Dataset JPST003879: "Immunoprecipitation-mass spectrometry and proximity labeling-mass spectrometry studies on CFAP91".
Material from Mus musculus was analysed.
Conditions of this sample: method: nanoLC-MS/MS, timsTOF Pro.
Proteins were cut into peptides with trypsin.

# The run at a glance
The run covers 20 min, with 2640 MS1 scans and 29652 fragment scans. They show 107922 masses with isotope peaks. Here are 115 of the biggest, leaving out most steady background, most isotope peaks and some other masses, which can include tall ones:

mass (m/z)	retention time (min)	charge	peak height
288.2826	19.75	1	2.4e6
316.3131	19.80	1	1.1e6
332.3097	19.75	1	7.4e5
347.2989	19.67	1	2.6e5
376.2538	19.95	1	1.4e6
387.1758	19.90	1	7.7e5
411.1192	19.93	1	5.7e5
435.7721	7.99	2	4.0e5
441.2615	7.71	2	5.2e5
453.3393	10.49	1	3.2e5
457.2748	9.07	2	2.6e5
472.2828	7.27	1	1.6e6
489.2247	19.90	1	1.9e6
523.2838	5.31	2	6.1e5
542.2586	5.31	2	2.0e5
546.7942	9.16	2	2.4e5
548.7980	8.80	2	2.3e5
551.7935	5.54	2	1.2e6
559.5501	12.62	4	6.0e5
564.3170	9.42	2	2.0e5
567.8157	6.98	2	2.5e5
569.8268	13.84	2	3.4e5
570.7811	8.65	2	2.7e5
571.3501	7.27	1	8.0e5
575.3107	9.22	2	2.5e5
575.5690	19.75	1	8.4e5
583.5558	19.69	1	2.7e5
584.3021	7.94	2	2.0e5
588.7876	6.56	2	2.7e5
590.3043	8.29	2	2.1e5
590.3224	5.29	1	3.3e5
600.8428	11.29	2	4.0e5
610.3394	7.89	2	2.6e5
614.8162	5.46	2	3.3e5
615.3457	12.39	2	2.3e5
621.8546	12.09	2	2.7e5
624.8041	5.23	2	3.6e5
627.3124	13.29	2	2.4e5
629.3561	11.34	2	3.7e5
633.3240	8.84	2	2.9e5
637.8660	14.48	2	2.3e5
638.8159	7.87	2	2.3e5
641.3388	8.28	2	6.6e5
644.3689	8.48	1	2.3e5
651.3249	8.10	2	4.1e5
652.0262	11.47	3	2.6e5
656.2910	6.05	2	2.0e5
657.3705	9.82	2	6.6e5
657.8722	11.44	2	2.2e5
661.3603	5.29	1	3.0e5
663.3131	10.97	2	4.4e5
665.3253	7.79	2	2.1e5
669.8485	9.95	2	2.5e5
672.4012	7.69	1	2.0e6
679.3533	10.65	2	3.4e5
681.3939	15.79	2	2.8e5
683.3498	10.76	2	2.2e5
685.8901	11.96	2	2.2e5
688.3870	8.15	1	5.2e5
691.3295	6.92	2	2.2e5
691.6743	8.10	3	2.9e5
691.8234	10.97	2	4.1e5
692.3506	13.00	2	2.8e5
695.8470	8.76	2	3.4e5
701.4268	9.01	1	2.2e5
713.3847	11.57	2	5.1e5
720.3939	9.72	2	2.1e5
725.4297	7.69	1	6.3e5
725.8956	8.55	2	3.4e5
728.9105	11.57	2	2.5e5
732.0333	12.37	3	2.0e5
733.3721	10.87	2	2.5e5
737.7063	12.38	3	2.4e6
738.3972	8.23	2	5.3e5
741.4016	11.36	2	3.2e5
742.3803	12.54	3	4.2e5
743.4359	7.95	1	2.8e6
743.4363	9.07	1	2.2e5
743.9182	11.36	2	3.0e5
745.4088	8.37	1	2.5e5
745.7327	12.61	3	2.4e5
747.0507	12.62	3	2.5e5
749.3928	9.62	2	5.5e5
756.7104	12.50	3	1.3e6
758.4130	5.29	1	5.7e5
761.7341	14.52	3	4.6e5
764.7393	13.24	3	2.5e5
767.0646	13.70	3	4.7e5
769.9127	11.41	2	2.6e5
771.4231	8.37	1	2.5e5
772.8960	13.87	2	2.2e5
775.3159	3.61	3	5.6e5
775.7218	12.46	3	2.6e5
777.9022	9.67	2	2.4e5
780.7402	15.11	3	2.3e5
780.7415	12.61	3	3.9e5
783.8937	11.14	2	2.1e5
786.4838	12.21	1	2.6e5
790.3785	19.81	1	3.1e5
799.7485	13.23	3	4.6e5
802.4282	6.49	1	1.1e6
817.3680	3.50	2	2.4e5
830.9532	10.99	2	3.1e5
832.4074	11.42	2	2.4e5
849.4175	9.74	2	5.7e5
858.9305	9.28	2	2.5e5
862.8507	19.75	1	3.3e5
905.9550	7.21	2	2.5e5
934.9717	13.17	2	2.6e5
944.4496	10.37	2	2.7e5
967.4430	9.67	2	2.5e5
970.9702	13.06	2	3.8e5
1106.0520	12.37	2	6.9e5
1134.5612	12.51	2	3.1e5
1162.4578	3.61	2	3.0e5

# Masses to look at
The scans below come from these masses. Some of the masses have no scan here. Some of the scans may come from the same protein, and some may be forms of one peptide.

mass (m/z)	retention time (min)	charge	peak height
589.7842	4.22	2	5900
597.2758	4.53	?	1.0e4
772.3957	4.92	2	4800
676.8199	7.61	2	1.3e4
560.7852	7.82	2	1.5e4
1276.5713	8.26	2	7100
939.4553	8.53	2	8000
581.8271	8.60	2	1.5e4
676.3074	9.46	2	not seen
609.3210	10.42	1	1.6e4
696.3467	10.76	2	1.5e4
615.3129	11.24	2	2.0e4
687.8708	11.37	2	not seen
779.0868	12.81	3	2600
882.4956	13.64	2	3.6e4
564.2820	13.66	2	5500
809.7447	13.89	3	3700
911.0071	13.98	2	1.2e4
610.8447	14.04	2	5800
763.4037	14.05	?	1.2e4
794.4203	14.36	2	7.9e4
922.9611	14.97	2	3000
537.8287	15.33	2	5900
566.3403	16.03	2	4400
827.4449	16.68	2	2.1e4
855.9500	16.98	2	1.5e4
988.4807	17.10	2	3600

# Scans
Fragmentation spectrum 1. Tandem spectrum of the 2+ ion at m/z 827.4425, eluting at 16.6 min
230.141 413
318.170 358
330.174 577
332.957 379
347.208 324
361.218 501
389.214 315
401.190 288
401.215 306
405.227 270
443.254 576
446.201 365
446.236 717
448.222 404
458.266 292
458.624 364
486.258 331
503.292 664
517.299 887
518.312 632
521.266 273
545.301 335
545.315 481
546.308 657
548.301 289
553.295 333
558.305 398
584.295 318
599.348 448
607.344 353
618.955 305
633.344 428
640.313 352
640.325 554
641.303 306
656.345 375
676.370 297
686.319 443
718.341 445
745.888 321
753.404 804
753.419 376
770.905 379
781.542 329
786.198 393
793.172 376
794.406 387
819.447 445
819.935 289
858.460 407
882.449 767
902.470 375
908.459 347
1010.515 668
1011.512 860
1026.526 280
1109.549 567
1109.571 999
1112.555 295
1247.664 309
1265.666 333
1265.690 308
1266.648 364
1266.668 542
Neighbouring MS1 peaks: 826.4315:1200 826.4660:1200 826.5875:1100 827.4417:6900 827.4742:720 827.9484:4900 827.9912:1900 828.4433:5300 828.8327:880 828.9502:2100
Top candidate: LGFAGVVQEISFGTTK
Confidence in the match: 99%
Assigned peaks:
mz,ion
553.295,y5
640.325,y6 +S
753.419,y7 +I
882.449,y8 +E
1010.515,y9 +Q
1109.571,y10 +V
1265.666,y12 +GV
633.344,y12++
770.905,y15++ +GFA
389.214,b4
446.236,b5 +G
545.315,b6 +V
1247.664,y12-H2O

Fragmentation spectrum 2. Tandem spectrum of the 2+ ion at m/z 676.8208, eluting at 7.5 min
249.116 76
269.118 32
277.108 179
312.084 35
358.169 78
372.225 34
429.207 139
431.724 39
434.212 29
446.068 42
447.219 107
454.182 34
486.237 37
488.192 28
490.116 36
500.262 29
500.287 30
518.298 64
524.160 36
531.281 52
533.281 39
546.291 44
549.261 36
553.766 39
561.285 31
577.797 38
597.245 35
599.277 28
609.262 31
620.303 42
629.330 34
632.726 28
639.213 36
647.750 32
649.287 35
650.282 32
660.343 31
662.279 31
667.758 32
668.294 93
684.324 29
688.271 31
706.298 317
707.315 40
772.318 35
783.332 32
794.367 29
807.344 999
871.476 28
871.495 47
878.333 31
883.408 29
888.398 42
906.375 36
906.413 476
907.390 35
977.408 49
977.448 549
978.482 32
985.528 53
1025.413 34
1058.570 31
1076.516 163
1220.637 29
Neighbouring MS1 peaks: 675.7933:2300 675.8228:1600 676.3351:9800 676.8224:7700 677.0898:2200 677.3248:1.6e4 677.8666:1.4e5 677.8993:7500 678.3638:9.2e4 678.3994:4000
Top candidate: EFVAVTGTEEDR
Confidence in the match: 99%
Assigned peaks:
mz,ion
706.298,y6
807.344,y7 +T
906.413,y8 +V
977.448,y9 +A
1076.516,y10 +V
447.219,b4
546.291,b5 +V
888.398,y8-H2O
429.207,b4-H2O
629.330,b6-H2O
518.298,a5

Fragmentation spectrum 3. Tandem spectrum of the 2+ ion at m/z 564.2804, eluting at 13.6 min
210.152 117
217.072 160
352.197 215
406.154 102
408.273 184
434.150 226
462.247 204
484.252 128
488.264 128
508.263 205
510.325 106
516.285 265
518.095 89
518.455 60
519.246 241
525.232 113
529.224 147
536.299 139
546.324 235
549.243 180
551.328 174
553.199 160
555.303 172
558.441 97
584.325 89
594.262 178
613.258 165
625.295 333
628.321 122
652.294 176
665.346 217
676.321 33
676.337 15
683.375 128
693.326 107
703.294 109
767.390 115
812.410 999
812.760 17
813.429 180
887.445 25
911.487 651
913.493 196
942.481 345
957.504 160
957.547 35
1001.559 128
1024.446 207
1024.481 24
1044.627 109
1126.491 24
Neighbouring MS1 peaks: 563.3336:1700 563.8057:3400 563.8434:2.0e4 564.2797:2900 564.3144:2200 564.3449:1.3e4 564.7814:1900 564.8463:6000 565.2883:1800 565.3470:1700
Top candidate: SEVFEEFLK
Confidence in the match: 98%
Assigned peaks:
mz,ion
536.299,y4
665.346,y5 +E
812.410,y6 +F
911.487,y7 +V
703.294,b6-H2O
519.246,internal EEFL

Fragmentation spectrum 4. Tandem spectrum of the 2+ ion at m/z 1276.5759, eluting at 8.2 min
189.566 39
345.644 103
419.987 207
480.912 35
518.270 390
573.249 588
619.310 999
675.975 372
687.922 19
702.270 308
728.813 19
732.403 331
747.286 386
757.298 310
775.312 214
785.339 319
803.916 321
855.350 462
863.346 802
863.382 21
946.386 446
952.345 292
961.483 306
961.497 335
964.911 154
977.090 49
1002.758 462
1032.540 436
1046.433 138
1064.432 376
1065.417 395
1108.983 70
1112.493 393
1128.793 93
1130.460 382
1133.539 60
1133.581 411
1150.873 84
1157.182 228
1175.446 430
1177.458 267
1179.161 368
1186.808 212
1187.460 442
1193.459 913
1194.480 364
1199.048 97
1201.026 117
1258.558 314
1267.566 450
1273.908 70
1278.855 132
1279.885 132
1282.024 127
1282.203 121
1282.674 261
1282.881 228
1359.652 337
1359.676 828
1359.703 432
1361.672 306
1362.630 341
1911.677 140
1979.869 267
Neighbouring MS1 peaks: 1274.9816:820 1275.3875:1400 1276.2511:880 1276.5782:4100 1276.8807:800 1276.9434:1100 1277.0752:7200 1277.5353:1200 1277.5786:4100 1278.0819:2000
Top candidate: DQELSSDSTTEPETATQLTSQQR
Confidence in the match: 90%
Assigned peaks:
mz,ion
518.270,y4
619.310,y5 +T
732.403,y6 +L
961.497,y8 +TQ
1032.540,y9 +A
1133.581,y10 +T
1359.676,y12 +PE
1979.869,y18
573.249,b5
775.312,b7 +SD
1064.432,b10 +STT
1193.459,b11 +E
757.298,b7-H2O
1046.433,b10-H2O
1175.446,b11-H2O
1267.566,p-H2O++

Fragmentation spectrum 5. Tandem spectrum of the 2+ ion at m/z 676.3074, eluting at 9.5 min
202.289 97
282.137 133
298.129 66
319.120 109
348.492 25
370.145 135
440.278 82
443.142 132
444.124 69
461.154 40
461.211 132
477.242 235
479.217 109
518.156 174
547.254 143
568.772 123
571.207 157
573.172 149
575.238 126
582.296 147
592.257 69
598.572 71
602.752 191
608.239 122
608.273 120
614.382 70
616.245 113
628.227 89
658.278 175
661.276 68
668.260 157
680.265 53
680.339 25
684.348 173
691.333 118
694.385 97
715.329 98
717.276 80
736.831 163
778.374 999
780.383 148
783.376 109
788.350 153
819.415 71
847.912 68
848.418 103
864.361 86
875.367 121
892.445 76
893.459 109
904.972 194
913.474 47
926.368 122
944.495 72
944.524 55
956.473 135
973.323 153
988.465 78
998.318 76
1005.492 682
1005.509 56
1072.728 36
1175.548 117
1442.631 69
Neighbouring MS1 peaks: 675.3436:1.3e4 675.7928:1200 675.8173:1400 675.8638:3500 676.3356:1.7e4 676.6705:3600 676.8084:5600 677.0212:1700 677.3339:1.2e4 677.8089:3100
Top candidate: C(cam)WNLSVDTSNR
Confidence in the match: 99%
Assigned peaks:
mz,ion
477.242,y4
592.257,y5 +D
691.333,y6 +V
778.374,y7 +S
1005.492,y9 +NL
461.154,b3 +C(cam)WN
661.276,b5 +LS
875.367,b7 +VD
575.238,y5-NH3
988.465,y9-NH3
443.142,b3-H2O
319.120,a2

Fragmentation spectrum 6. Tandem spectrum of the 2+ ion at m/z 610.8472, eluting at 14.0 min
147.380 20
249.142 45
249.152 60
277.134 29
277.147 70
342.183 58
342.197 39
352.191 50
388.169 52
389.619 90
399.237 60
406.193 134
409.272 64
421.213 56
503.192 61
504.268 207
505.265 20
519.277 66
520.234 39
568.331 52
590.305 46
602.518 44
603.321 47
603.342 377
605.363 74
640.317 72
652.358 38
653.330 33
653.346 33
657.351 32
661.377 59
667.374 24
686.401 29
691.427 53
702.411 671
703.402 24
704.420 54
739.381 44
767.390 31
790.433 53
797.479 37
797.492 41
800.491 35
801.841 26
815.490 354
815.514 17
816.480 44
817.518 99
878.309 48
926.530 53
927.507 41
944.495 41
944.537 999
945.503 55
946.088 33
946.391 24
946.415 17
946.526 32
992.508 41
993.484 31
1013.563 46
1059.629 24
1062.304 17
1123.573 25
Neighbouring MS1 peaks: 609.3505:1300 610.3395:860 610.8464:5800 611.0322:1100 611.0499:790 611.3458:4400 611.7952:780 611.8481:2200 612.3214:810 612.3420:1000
Top candidate: YIELVVSELR
Confidence in the match: 99%
Assigned peaks:
mz,ion
504.268,y4
603.342,y5 +V
702.411,y6 +V
815.490,y7 +L
944.537,y8 +E
406.193,b3 +YIE
519.277,b4 +L
399.237,y3-H2O
797.479,y7-H2O
926.530,y8-H2O
927.507,y8-NH3
342.197,internal ELV

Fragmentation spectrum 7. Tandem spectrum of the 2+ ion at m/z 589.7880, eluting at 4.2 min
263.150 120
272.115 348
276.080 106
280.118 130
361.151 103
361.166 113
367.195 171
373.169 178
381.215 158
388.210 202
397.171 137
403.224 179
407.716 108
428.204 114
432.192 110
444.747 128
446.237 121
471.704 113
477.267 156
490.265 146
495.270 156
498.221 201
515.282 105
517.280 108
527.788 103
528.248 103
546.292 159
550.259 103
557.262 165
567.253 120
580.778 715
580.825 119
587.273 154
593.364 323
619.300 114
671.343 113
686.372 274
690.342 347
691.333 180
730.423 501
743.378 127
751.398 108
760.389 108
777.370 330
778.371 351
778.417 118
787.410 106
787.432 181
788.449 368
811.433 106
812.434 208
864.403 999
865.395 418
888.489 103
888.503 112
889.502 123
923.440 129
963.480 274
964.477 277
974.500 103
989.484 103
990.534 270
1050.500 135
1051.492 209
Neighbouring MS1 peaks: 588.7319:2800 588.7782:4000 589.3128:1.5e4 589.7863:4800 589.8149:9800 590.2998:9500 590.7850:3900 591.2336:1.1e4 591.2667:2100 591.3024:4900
Top candidate: QSVSSAELDSR
Confidence in the match: 99%
Assigned peaks:
mz,ion
490.265,y4
619.300,y5 +E
690.342,y6 +A
777.370,y7 +S
864.403,y8 +S
963.480,y9 +V
1050.500,y10 +S
580.778,p-H2O++
964.477,y9 isotope

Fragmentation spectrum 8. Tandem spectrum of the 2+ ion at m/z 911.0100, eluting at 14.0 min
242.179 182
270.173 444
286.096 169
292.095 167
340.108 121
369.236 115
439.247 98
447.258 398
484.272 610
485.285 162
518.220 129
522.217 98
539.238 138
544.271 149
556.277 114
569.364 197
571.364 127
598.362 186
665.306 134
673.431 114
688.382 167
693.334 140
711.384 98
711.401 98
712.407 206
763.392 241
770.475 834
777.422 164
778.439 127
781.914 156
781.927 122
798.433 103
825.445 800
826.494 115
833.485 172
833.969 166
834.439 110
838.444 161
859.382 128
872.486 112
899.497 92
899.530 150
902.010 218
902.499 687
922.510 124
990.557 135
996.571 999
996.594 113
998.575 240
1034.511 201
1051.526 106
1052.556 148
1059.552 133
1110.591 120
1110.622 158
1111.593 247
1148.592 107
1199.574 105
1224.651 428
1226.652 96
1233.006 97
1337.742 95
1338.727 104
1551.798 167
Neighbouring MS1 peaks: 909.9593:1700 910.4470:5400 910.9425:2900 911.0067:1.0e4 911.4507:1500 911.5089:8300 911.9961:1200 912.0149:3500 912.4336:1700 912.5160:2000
Top candidate: (cam)-VLVDINNPEPLIQTAK
Confidence in the match: 70%
Assigned peaks:
mz,ion
447.258,y4
673.431,y6 +LI
770.475,y7 +P
899.530,y8 +E
996.571,y9 +P
1110.622,y10 +N
1224.651,y11 +N
1337.742,y12 +I
484.272,b4
711.401,b6 +IN
825.445,b7 +N
922.510,b8 +P
1051.526,b9 +E
1148.592,b10 +P
1034.511,b9-NH3
902.010,p-H2O++
902.499,p-NH3++

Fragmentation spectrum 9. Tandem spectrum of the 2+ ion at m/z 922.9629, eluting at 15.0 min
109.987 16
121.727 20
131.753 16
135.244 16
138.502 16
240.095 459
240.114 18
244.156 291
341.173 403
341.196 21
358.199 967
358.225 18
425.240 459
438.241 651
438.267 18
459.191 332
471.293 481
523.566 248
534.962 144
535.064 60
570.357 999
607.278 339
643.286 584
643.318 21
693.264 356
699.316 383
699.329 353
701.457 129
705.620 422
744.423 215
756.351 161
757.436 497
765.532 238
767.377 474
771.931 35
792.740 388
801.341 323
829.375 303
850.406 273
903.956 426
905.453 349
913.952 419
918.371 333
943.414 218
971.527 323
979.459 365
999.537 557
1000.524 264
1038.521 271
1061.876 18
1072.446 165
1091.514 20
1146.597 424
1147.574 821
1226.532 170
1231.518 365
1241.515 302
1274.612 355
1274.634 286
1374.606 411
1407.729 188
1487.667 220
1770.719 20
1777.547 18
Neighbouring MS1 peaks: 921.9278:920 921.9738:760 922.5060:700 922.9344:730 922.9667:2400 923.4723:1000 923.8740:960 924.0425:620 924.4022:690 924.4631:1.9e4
Top candidate: QALEEQFNEWVLNPK
Confidence in the match: 90%
Assigned peaks:
mz,ion
471.293,y4
570.357,y5 +V
999.537,y8 +NEW
1146.597,y9 +F
1274.634,y10 +Q
699.329,b6
1374.606,b11
850.406,y14-NH3++
829.375,b7-NH3
943.414,b8-NH3
1072.446,b9-NH3
913.952,p-H2O++

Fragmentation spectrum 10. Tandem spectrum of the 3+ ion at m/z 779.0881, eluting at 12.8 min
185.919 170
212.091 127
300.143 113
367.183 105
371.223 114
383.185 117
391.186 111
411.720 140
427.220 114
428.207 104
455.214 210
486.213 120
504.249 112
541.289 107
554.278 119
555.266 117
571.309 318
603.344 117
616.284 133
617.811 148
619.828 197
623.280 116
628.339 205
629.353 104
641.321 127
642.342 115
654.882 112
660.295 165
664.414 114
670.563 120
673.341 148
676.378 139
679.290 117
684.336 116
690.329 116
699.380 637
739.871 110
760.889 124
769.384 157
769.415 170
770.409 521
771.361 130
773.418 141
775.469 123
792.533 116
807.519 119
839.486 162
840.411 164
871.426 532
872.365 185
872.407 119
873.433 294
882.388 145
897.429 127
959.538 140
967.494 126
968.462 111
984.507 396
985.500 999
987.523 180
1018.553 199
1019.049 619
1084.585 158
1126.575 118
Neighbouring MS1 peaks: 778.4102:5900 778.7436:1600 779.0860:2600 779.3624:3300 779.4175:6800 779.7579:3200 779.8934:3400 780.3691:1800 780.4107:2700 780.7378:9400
Top candidate: (cam)-IETQEEKPLLLINEEQVPR
Confidence in the match: 30%
Other contenders: IE(cam)TQEEKPLLLINEEQVPR, 10%
Positional isomers that this scan does not fully resolve.
Assigned peaks, taking the likeliest candidate:
mz,ion
628.339,y5
871.426,y7 +NE
984.507,y8 +I
839.486,y14++
1018.553,y17++ +TQE
619.828,b10++
676.378,b11++ +L
967.494,y8-NH3
383.185,b3-H2O
897.429,b7-H2O
554.278,b9-H2O++
773.418,p-NH3+++

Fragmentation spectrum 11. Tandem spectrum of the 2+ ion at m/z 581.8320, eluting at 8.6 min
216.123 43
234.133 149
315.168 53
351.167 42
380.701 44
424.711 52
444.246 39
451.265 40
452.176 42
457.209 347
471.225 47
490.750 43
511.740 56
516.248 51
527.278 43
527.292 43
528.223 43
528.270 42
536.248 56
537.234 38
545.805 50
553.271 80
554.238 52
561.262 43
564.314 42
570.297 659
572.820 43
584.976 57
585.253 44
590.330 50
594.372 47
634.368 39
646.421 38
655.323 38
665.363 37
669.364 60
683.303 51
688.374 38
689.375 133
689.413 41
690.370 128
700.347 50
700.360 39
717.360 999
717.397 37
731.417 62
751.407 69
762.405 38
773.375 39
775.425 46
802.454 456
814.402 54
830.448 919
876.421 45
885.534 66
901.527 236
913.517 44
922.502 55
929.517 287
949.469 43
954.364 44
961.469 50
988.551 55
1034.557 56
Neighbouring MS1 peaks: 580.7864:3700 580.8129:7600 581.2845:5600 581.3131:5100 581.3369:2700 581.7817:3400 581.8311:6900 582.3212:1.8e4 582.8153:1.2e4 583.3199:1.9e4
Top candidate: none found

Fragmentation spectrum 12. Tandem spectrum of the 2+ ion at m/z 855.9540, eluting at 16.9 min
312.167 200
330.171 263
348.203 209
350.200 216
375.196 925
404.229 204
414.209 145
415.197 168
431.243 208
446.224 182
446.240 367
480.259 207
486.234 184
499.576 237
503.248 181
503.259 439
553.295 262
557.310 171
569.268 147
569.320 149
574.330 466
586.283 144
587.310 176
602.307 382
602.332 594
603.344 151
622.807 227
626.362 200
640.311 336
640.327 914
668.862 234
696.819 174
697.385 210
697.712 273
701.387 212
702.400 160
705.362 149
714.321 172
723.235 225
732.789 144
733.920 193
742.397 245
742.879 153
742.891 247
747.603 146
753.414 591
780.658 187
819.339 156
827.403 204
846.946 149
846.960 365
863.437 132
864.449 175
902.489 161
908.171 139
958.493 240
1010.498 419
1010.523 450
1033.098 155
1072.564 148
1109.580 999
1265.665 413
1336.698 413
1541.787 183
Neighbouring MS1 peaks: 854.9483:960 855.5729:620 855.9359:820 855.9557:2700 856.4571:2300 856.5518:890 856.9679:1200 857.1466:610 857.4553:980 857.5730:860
Relative to scan 1, this peptide measures about 57.02 Da heavier. The peaks in common include scan 1's y5, y6, y7, y9, y10 and y12. Shifted by that mass: scan 1's b4 to 446.240, b5 to 503.259, b6 to 602.332.
Top candidate: (cam)-LGFAGVVQEISFGTTK
Confidence in the match: 75%
Assigned peaks:
mz,ion
553.295,y5
640.327,y6 +S
753.414,y7 +I
1010.523,y9 +QE
1109.580,y10 +V
1265.665,y12 +GV
1336.698,y13 +A
668.862,y13++
742.397,y14++ +F
375.196,b3 +(cam)-LGF
446.240,b4 +A
503.259,b5 +G
602.332,b6 +V
701.387,b7 +V
958.493,b9 +QE
864.449,y8-H2O
574.330,a6
846.946,p-H2O++

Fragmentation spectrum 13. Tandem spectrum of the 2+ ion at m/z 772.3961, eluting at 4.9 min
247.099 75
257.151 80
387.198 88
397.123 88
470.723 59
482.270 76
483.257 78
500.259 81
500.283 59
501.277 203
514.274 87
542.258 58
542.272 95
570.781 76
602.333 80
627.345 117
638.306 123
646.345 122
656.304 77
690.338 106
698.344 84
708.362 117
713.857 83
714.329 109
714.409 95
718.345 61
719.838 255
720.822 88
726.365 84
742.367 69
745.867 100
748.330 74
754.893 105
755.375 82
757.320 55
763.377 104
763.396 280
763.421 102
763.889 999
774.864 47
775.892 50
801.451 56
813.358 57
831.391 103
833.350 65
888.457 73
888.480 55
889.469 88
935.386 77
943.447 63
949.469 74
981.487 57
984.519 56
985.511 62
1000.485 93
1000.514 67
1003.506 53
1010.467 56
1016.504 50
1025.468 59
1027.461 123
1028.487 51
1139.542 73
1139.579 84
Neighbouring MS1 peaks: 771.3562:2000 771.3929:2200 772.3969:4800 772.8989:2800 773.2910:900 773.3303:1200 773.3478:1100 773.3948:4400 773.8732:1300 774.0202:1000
Top candidate: QYLHNSSLTPQQK
Confidence in the match: 99%
Assigned peaks:
mz,ion
500.283,y4
714.409,y6 +LT
801.451,y7 +S
888.480,y8 +S
1139.579,y10 +HN
708.362,y12++ +YL
542.272,b4
656.304,b5 +N
943.447,b8 +SSL
482.270,y4-H2O
483.257,y4-NH3
984.519,y9-H2O
985.511,y9-NH3
387.198,b3-H2O
638.306,b5-H2O
813.358,b7-NH3
690.338,b12-H2O++
514.274,a4
763.396,p-H2O++
763.889,p-NH3++

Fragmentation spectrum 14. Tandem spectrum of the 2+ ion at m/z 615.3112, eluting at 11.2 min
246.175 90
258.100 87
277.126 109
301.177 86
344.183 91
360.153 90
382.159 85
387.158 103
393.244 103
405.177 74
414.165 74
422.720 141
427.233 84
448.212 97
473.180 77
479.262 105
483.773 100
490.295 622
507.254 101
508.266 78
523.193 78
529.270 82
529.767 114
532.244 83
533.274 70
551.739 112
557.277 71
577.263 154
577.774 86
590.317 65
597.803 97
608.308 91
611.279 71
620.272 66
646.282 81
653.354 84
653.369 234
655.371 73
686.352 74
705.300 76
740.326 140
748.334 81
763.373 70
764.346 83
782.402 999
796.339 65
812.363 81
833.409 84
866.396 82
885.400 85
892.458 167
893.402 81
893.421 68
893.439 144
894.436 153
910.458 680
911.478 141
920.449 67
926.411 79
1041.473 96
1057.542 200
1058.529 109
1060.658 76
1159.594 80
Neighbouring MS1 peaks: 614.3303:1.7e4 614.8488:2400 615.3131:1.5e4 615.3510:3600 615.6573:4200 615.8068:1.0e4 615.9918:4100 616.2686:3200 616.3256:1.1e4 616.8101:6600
Top candidate: ATFQEYPFVK
Confidence in the match: 99%
Assigned peaks:
mz,ion
393.244,y3 +FVK
490.295,y4 +P
653.369,y5 +Y
782.402,y6 +E
910.458,y7 +Q
1057.542,y8 +F
529.270,y8++
448.212,b4
577.263,b5 +E
740.326,b6 +Y
892.458,y7-H2O
893.439,y7-NH3
405.177,internal FQE
507.254,internal YPFV
894.436,y7-NH3 isotope

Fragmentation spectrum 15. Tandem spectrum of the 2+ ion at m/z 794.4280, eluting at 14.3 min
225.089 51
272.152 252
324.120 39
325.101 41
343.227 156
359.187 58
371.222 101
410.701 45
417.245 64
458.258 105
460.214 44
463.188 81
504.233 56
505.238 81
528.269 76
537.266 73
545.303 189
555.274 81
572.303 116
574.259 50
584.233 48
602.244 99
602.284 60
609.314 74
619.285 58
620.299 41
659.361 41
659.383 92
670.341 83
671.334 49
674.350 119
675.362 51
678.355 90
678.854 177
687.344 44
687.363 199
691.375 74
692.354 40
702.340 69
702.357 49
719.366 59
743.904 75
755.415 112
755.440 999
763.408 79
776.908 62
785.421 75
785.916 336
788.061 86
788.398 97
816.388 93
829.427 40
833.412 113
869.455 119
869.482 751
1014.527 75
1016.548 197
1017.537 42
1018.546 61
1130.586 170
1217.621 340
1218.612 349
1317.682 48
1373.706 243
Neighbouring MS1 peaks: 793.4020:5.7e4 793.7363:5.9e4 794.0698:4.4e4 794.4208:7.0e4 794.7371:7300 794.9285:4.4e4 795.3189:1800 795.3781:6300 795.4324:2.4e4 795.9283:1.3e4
Top candidate: TIGVSNFNPLQIER
Confidence in the match: 99%
Assigned peaks:
mz,ion
417.245,y3 +IER
545.303,y4 +Q
755.440,y6 +PL
869.482,y7 +N
1016.548,y8 +F
1130.586,y9 +N
1217.621,y10 +S
609.314,y10++
1373.706,y12 +GV
687.363,y12++
743.904,y13++ +I
371.222,b4
458.258,b5 +S
572.303,b6 +N
719.366,b7 +F
833.412,b8 +N
528.269,y4-NH3
678.355,y12-H2O++
678.854,y12-NH3++
555.274,b6-NH3
702.340,b7-NH3
816.388,b8-NH3
691.375,a7
785.421,p-H2O++
785.916,p-NH3++

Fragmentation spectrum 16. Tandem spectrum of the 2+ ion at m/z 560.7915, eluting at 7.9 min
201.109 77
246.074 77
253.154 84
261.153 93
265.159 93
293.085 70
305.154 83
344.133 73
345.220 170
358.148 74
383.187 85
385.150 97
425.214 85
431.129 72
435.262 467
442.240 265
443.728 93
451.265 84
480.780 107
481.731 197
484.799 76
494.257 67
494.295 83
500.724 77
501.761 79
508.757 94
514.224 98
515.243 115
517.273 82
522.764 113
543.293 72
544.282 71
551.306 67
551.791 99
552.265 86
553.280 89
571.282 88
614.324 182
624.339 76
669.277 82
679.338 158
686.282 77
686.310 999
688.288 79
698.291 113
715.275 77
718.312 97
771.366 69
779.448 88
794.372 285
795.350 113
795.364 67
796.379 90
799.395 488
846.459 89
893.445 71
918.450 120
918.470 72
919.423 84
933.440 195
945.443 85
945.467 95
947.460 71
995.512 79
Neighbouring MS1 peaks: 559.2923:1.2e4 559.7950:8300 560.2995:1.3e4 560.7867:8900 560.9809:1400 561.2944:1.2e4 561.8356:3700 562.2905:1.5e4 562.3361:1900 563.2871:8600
Top candidate: (cam)-LRDEDLFR
Confidence in the match: 70%
Assigned peaks:
mz,ion
679.338,y5
794.372,y6 +D
442.240,b3 +(cam)-LRD
571.282,b4 +E
686.310,b5 +D
799.395,b6 +L
933.440,y7-NH3
425.214,b3-NH3
669.277,b5-NH3
551.791,p-H2O++

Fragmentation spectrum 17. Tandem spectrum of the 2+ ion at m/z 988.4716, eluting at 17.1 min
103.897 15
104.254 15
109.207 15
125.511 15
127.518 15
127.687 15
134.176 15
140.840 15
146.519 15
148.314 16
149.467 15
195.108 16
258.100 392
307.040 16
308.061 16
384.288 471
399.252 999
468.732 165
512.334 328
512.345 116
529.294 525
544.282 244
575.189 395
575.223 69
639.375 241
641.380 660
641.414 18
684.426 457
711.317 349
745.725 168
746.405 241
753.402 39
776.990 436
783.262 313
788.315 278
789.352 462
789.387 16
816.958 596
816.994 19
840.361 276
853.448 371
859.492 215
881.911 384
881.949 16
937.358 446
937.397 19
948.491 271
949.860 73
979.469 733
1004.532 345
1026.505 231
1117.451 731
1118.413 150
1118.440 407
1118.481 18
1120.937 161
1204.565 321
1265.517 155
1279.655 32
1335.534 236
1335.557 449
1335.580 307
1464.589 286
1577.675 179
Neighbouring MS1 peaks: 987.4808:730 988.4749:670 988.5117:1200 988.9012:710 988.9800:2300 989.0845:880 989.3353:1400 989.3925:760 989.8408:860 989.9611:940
Top candidate: TLALLEAFYDQC(cam)SSTTR
Confidence in the match: 90%
Assigned peaks:
mz,ion
711.317,y6
1117.451,y9 +YDQ
1335.557,y11 +AF
1464.589,y12 +E
1577.675,y13 +L
789.352,y13++
399.252,b4
512.345,b5 +L
641.380,b6 +E
859.492,b8 +AF
937.358,y8-NH3
1004.532,b9-H2O
979.469,p-H2O++

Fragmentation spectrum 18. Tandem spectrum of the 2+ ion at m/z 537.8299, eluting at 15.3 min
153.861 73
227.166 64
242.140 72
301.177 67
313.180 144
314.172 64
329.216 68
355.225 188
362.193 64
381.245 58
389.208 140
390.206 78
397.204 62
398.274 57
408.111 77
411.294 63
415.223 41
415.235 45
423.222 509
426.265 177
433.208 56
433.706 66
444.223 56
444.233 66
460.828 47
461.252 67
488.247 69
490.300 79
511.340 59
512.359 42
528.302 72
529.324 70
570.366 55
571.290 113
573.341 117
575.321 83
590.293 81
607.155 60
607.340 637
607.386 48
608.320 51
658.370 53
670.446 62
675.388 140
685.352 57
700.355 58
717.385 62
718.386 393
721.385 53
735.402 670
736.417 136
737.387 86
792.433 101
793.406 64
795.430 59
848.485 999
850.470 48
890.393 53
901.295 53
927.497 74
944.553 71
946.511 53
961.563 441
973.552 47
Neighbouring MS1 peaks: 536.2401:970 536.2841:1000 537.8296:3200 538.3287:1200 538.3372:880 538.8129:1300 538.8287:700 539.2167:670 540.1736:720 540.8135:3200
Top candidate: ILLQAIFEK
Confidence in the match: 98%
Assigned peaks:
mz,ion
423.222,y3 +FEK
607.340,y5 +AI
735.402,y6 +Q
848.485,y7 +L
961.563,y8 +L
717.385,y6-H2O
718.386,y6-NH3
944.553,y8-NH3
529.324,p-NH3++

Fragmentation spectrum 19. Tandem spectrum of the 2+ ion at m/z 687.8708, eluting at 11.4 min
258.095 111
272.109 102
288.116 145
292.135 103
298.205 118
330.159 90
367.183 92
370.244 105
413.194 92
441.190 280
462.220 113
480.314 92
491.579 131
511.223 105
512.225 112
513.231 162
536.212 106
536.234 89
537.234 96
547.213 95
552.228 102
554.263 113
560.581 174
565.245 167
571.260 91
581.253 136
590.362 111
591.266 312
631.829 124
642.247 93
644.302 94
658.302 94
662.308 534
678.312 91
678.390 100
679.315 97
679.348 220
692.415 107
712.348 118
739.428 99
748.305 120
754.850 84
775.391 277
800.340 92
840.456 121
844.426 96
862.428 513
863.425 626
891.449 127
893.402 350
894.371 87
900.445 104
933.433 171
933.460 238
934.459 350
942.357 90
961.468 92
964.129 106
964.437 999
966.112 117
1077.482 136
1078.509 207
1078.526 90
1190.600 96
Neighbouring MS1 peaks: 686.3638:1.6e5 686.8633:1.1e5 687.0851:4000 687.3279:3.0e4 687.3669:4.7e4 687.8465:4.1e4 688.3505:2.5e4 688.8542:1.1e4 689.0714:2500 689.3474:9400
Top candidate: LAIIASELQEC(cam)K
Confidence in the match: 90%
Assigned peaks:
mz,ion
893.402,y7
964.437,y8 +A
1190.600,y10 +II
547.213,y4-NH3
679.348,p-NH3++

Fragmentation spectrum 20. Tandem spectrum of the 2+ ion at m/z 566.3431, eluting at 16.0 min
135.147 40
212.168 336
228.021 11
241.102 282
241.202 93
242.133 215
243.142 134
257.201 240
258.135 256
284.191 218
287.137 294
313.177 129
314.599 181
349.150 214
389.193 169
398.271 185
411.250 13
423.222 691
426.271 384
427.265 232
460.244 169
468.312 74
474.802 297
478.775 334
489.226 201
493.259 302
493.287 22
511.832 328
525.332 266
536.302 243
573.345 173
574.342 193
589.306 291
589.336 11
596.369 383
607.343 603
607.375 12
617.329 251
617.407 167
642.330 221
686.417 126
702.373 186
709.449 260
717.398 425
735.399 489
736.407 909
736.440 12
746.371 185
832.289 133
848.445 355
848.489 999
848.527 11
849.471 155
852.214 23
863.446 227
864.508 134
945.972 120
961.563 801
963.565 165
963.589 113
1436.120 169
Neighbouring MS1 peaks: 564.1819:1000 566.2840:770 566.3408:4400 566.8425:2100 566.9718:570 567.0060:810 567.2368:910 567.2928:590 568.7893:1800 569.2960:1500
Compared with scan 18, the neutral mass is about 57.03 Da heavier. Shared peaks include scan 18's y3, y5, y6, y7 and y8.
Top candidate: (cam)-ILLQAIFEK
Confidence in the match: 90%
Assigned peaks:
mz,ion
423.222,y3 +FEK
536.302,y4 +I
607.343,y5 +A
735.399,y6 +Q
848.489,y7 +L
961.563,y8 +L
284.191,b2 +(cam)-IL
525.332,b4 +LQ
596.369,b5 +A
709.449,b6 +I
589.336,y5-H2O
717.398,y6-H2O
426.271,internal LLQA

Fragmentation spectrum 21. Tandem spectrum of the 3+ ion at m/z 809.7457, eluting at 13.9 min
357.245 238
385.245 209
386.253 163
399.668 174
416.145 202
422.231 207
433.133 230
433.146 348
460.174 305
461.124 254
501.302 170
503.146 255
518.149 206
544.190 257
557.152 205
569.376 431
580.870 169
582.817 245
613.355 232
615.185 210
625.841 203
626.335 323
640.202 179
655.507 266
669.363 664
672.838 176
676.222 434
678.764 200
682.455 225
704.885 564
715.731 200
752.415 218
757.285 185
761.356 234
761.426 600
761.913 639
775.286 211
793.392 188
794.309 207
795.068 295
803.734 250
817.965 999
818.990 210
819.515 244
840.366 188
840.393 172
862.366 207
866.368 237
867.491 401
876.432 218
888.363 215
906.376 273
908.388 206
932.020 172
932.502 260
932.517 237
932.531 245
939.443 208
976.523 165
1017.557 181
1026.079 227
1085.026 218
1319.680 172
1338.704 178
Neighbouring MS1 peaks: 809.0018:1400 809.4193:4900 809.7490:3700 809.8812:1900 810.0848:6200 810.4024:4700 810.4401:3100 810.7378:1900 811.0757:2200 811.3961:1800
Top candidate: C(cam)TDTSEVILASSGGETHIAIPLR
Confidence in the match: 99%
Assigned peaks:
mz,ion
569.376,y5
682.455,y6 +I
819.515,y7 +H
625.841,y12++
669.363,y13++ +S
704.885,y14++ +A
761.426,y15++ +L
817.965,y16++ +I
867.491,y17++ +V
932.020,y18++ +E
1026.079,y20++ +TS
906.376,b8
752.415,y15-H2O++
1017.557,y20-NH3++
676.222,b6-H2O
775.286,b7-H2O
888.363,b8-H2O
803.734,p-H2O+++
385.245,internal ILAS
932.517,y18++ isotope

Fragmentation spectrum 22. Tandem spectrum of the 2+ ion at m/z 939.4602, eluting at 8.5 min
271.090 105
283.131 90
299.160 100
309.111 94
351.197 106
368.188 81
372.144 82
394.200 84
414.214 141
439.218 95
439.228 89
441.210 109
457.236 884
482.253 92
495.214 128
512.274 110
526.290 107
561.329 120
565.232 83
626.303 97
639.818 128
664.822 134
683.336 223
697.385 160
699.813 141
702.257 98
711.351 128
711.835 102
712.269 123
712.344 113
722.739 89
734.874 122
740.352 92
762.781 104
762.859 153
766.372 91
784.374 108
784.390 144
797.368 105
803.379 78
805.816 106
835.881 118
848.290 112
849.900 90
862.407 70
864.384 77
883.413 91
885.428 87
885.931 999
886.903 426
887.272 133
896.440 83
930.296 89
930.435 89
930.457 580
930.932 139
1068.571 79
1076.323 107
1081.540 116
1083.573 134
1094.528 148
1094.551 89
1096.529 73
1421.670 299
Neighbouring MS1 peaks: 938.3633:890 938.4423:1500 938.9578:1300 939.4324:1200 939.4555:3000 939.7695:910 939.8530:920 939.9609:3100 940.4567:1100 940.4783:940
Top candidate: LANGTPETPTVEADAYTK
Confidence in the match: 90%
Assigned peaks:
mz,ion
482.253,y4
797.368,y7 +EAD
896.440,y8 +V
1094.528,y10 +PT
1421.670,y13 +PET
711.351,y13++
457.236,b5
683.336,b7 +PE
784.390,b8 +T
1081.540,b11 +PTV
394.200,y3-NH3
439.228,b5-H2O
766.372,b8-H2O
930.457,p-H2O++
930.932,p-NH3++

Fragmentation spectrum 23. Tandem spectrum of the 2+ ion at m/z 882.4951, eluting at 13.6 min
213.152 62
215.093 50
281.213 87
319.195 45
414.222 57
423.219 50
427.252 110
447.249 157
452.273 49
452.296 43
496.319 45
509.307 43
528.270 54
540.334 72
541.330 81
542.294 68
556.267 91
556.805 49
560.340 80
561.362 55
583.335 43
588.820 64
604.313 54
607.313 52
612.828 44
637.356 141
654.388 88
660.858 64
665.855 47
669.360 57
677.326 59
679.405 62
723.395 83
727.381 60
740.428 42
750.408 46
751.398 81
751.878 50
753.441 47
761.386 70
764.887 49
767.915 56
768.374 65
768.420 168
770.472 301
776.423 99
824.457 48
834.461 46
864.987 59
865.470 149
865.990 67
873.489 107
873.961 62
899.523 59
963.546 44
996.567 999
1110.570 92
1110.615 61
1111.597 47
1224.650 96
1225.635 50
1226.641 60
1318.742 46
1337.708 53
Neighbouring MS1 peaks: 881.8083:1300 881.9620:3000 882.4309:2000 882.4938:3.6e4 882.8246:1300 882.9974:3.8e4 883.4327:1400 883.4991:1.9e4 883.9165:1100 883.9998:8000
Top candidate: VLVDINNPEPLIQTAK
Confidence in the match: 99%
Assigned peaks:
mz,ion
319.195,y3 +TAK
447.249,y4 +Q
560.340,y5 +I
770.472,y7 +PL
899.523,y8 +E
996.567,y9 +P
1110.615,y10 +N
1224.650,y11 +N
612.828,y11++
669.360,y12++ +I
776.423,y14++ +VD
427.252,b4
540.334,b5 +I
654.388,b6 +N
768.420,b7 +N
865.470,b8 +P
753.441,y7-NH3
604.313,y11-NH3++
660.858,y12-NH3++
767.915,y14-NH3++
824.457,y15-NH3++
637.356,b6-NH3
750.408,b7-H2O
751.398,b7-NH3
740.428,a7
873.489,p-H2O++

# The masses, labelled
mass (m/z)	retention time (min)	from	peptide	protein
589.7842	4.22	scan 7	QSVSSAELDSR	Ttc41
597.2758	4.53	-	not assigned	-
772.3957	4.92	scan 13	QYLHNSSLTPQQK	Meioc
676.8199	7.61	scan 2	EFVAVTGTEEDR	Nsfl1c
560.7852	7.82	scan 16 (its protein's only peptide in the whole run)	(cam)-LRDEDLFR (uncertain)	Tex30, if the peptide is right (rests on one peptide)
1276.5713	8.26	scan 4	DQELSSDSTTEPETATQLTSQQR	Efcab5
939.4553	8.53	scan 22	LANGTPETPTVEADAYTK	Meioc
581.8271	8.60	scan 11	not assigned	-
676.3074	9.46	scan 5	C(cam)WNLSVDTSNR	Meioc
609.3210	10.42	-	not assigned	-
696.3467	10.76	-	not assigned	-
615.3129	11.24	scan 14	ATFQEYPFVK	Meioc
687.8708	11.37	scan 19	LAIIASELQEC(cam)K	Ttc41
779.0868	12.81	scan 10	(cam)-IETQEEKPLLLINEEQVPR (only a guess)	Efcab5, if the peptide is right
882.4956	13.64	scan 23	VLVDINNPEPLIQTAK	Cct5
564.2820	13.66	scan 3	SEVFEEFLK	Efcab5
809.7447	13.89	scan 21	C(cam)TDTSEVILASSGGETHIAIPLR	Efcab5
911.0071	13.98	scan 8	(cam)-VLVDINNPEPLIQTAK (uncertain)	Cct5, if the peptide is right
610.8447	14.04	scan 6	YIELVVSELR	Efcab5
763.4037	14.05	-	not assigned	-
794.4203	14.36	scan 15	TIGVSNFNPLQIER	Akr1b1
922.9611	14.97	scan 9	QALEEQFNEWVLNPK	Efcab5
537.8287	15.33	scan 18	ILLQAIFEK	Efcab5
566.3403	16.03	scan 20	(cam)-ILLQAIFEK	Efcab5
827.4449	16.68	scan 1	LGFAGVVQEISFGTTK	Cct5
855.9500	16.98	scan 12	(cam)-LGFAGVVQEISFGTTK (uncertain)	Cct5, if the peptide is right
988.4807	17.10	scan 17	TLALLEAFYDQC(cam)SSTTR	Efcab5

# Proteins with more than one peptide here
- Scans 1 and 23: 2 peptides of T-complex protein 1 subunit epsilon (Cct5, P80316). These scans cover residues 155-170 and 353-368 of its 541 residues. Scans 8 and 12 may belong here too.
- Scans 3, 4, 6, 9, 17, 18, 20 and 21: 7 peptides of EF-hand calcium-binding domain-containing protein 5 (Efcab5, A0JP43). These scans cover residues 99-113, 131-139, 181-197, 264-286, 776-784, 842-851 and 1137-1159 of its 1406 residues. Scan 10 may belong here too.
- Scans 5, 13, 14 and 22: 4 peptides of Meiosis-specific coiled-coil domain-containing protein MEIOC (Meioc, A2AG06). These scans cover residues 39-49, 212-224, 263-272 and 358-375 of its 965 residues.
- Scans 7 and 19: 2 peptides of Tetratricopeptide repeat protein 41 (Ttc41, Q692V3). These scans cover residues 538-549 and 1239-1249 of its 1318 residues.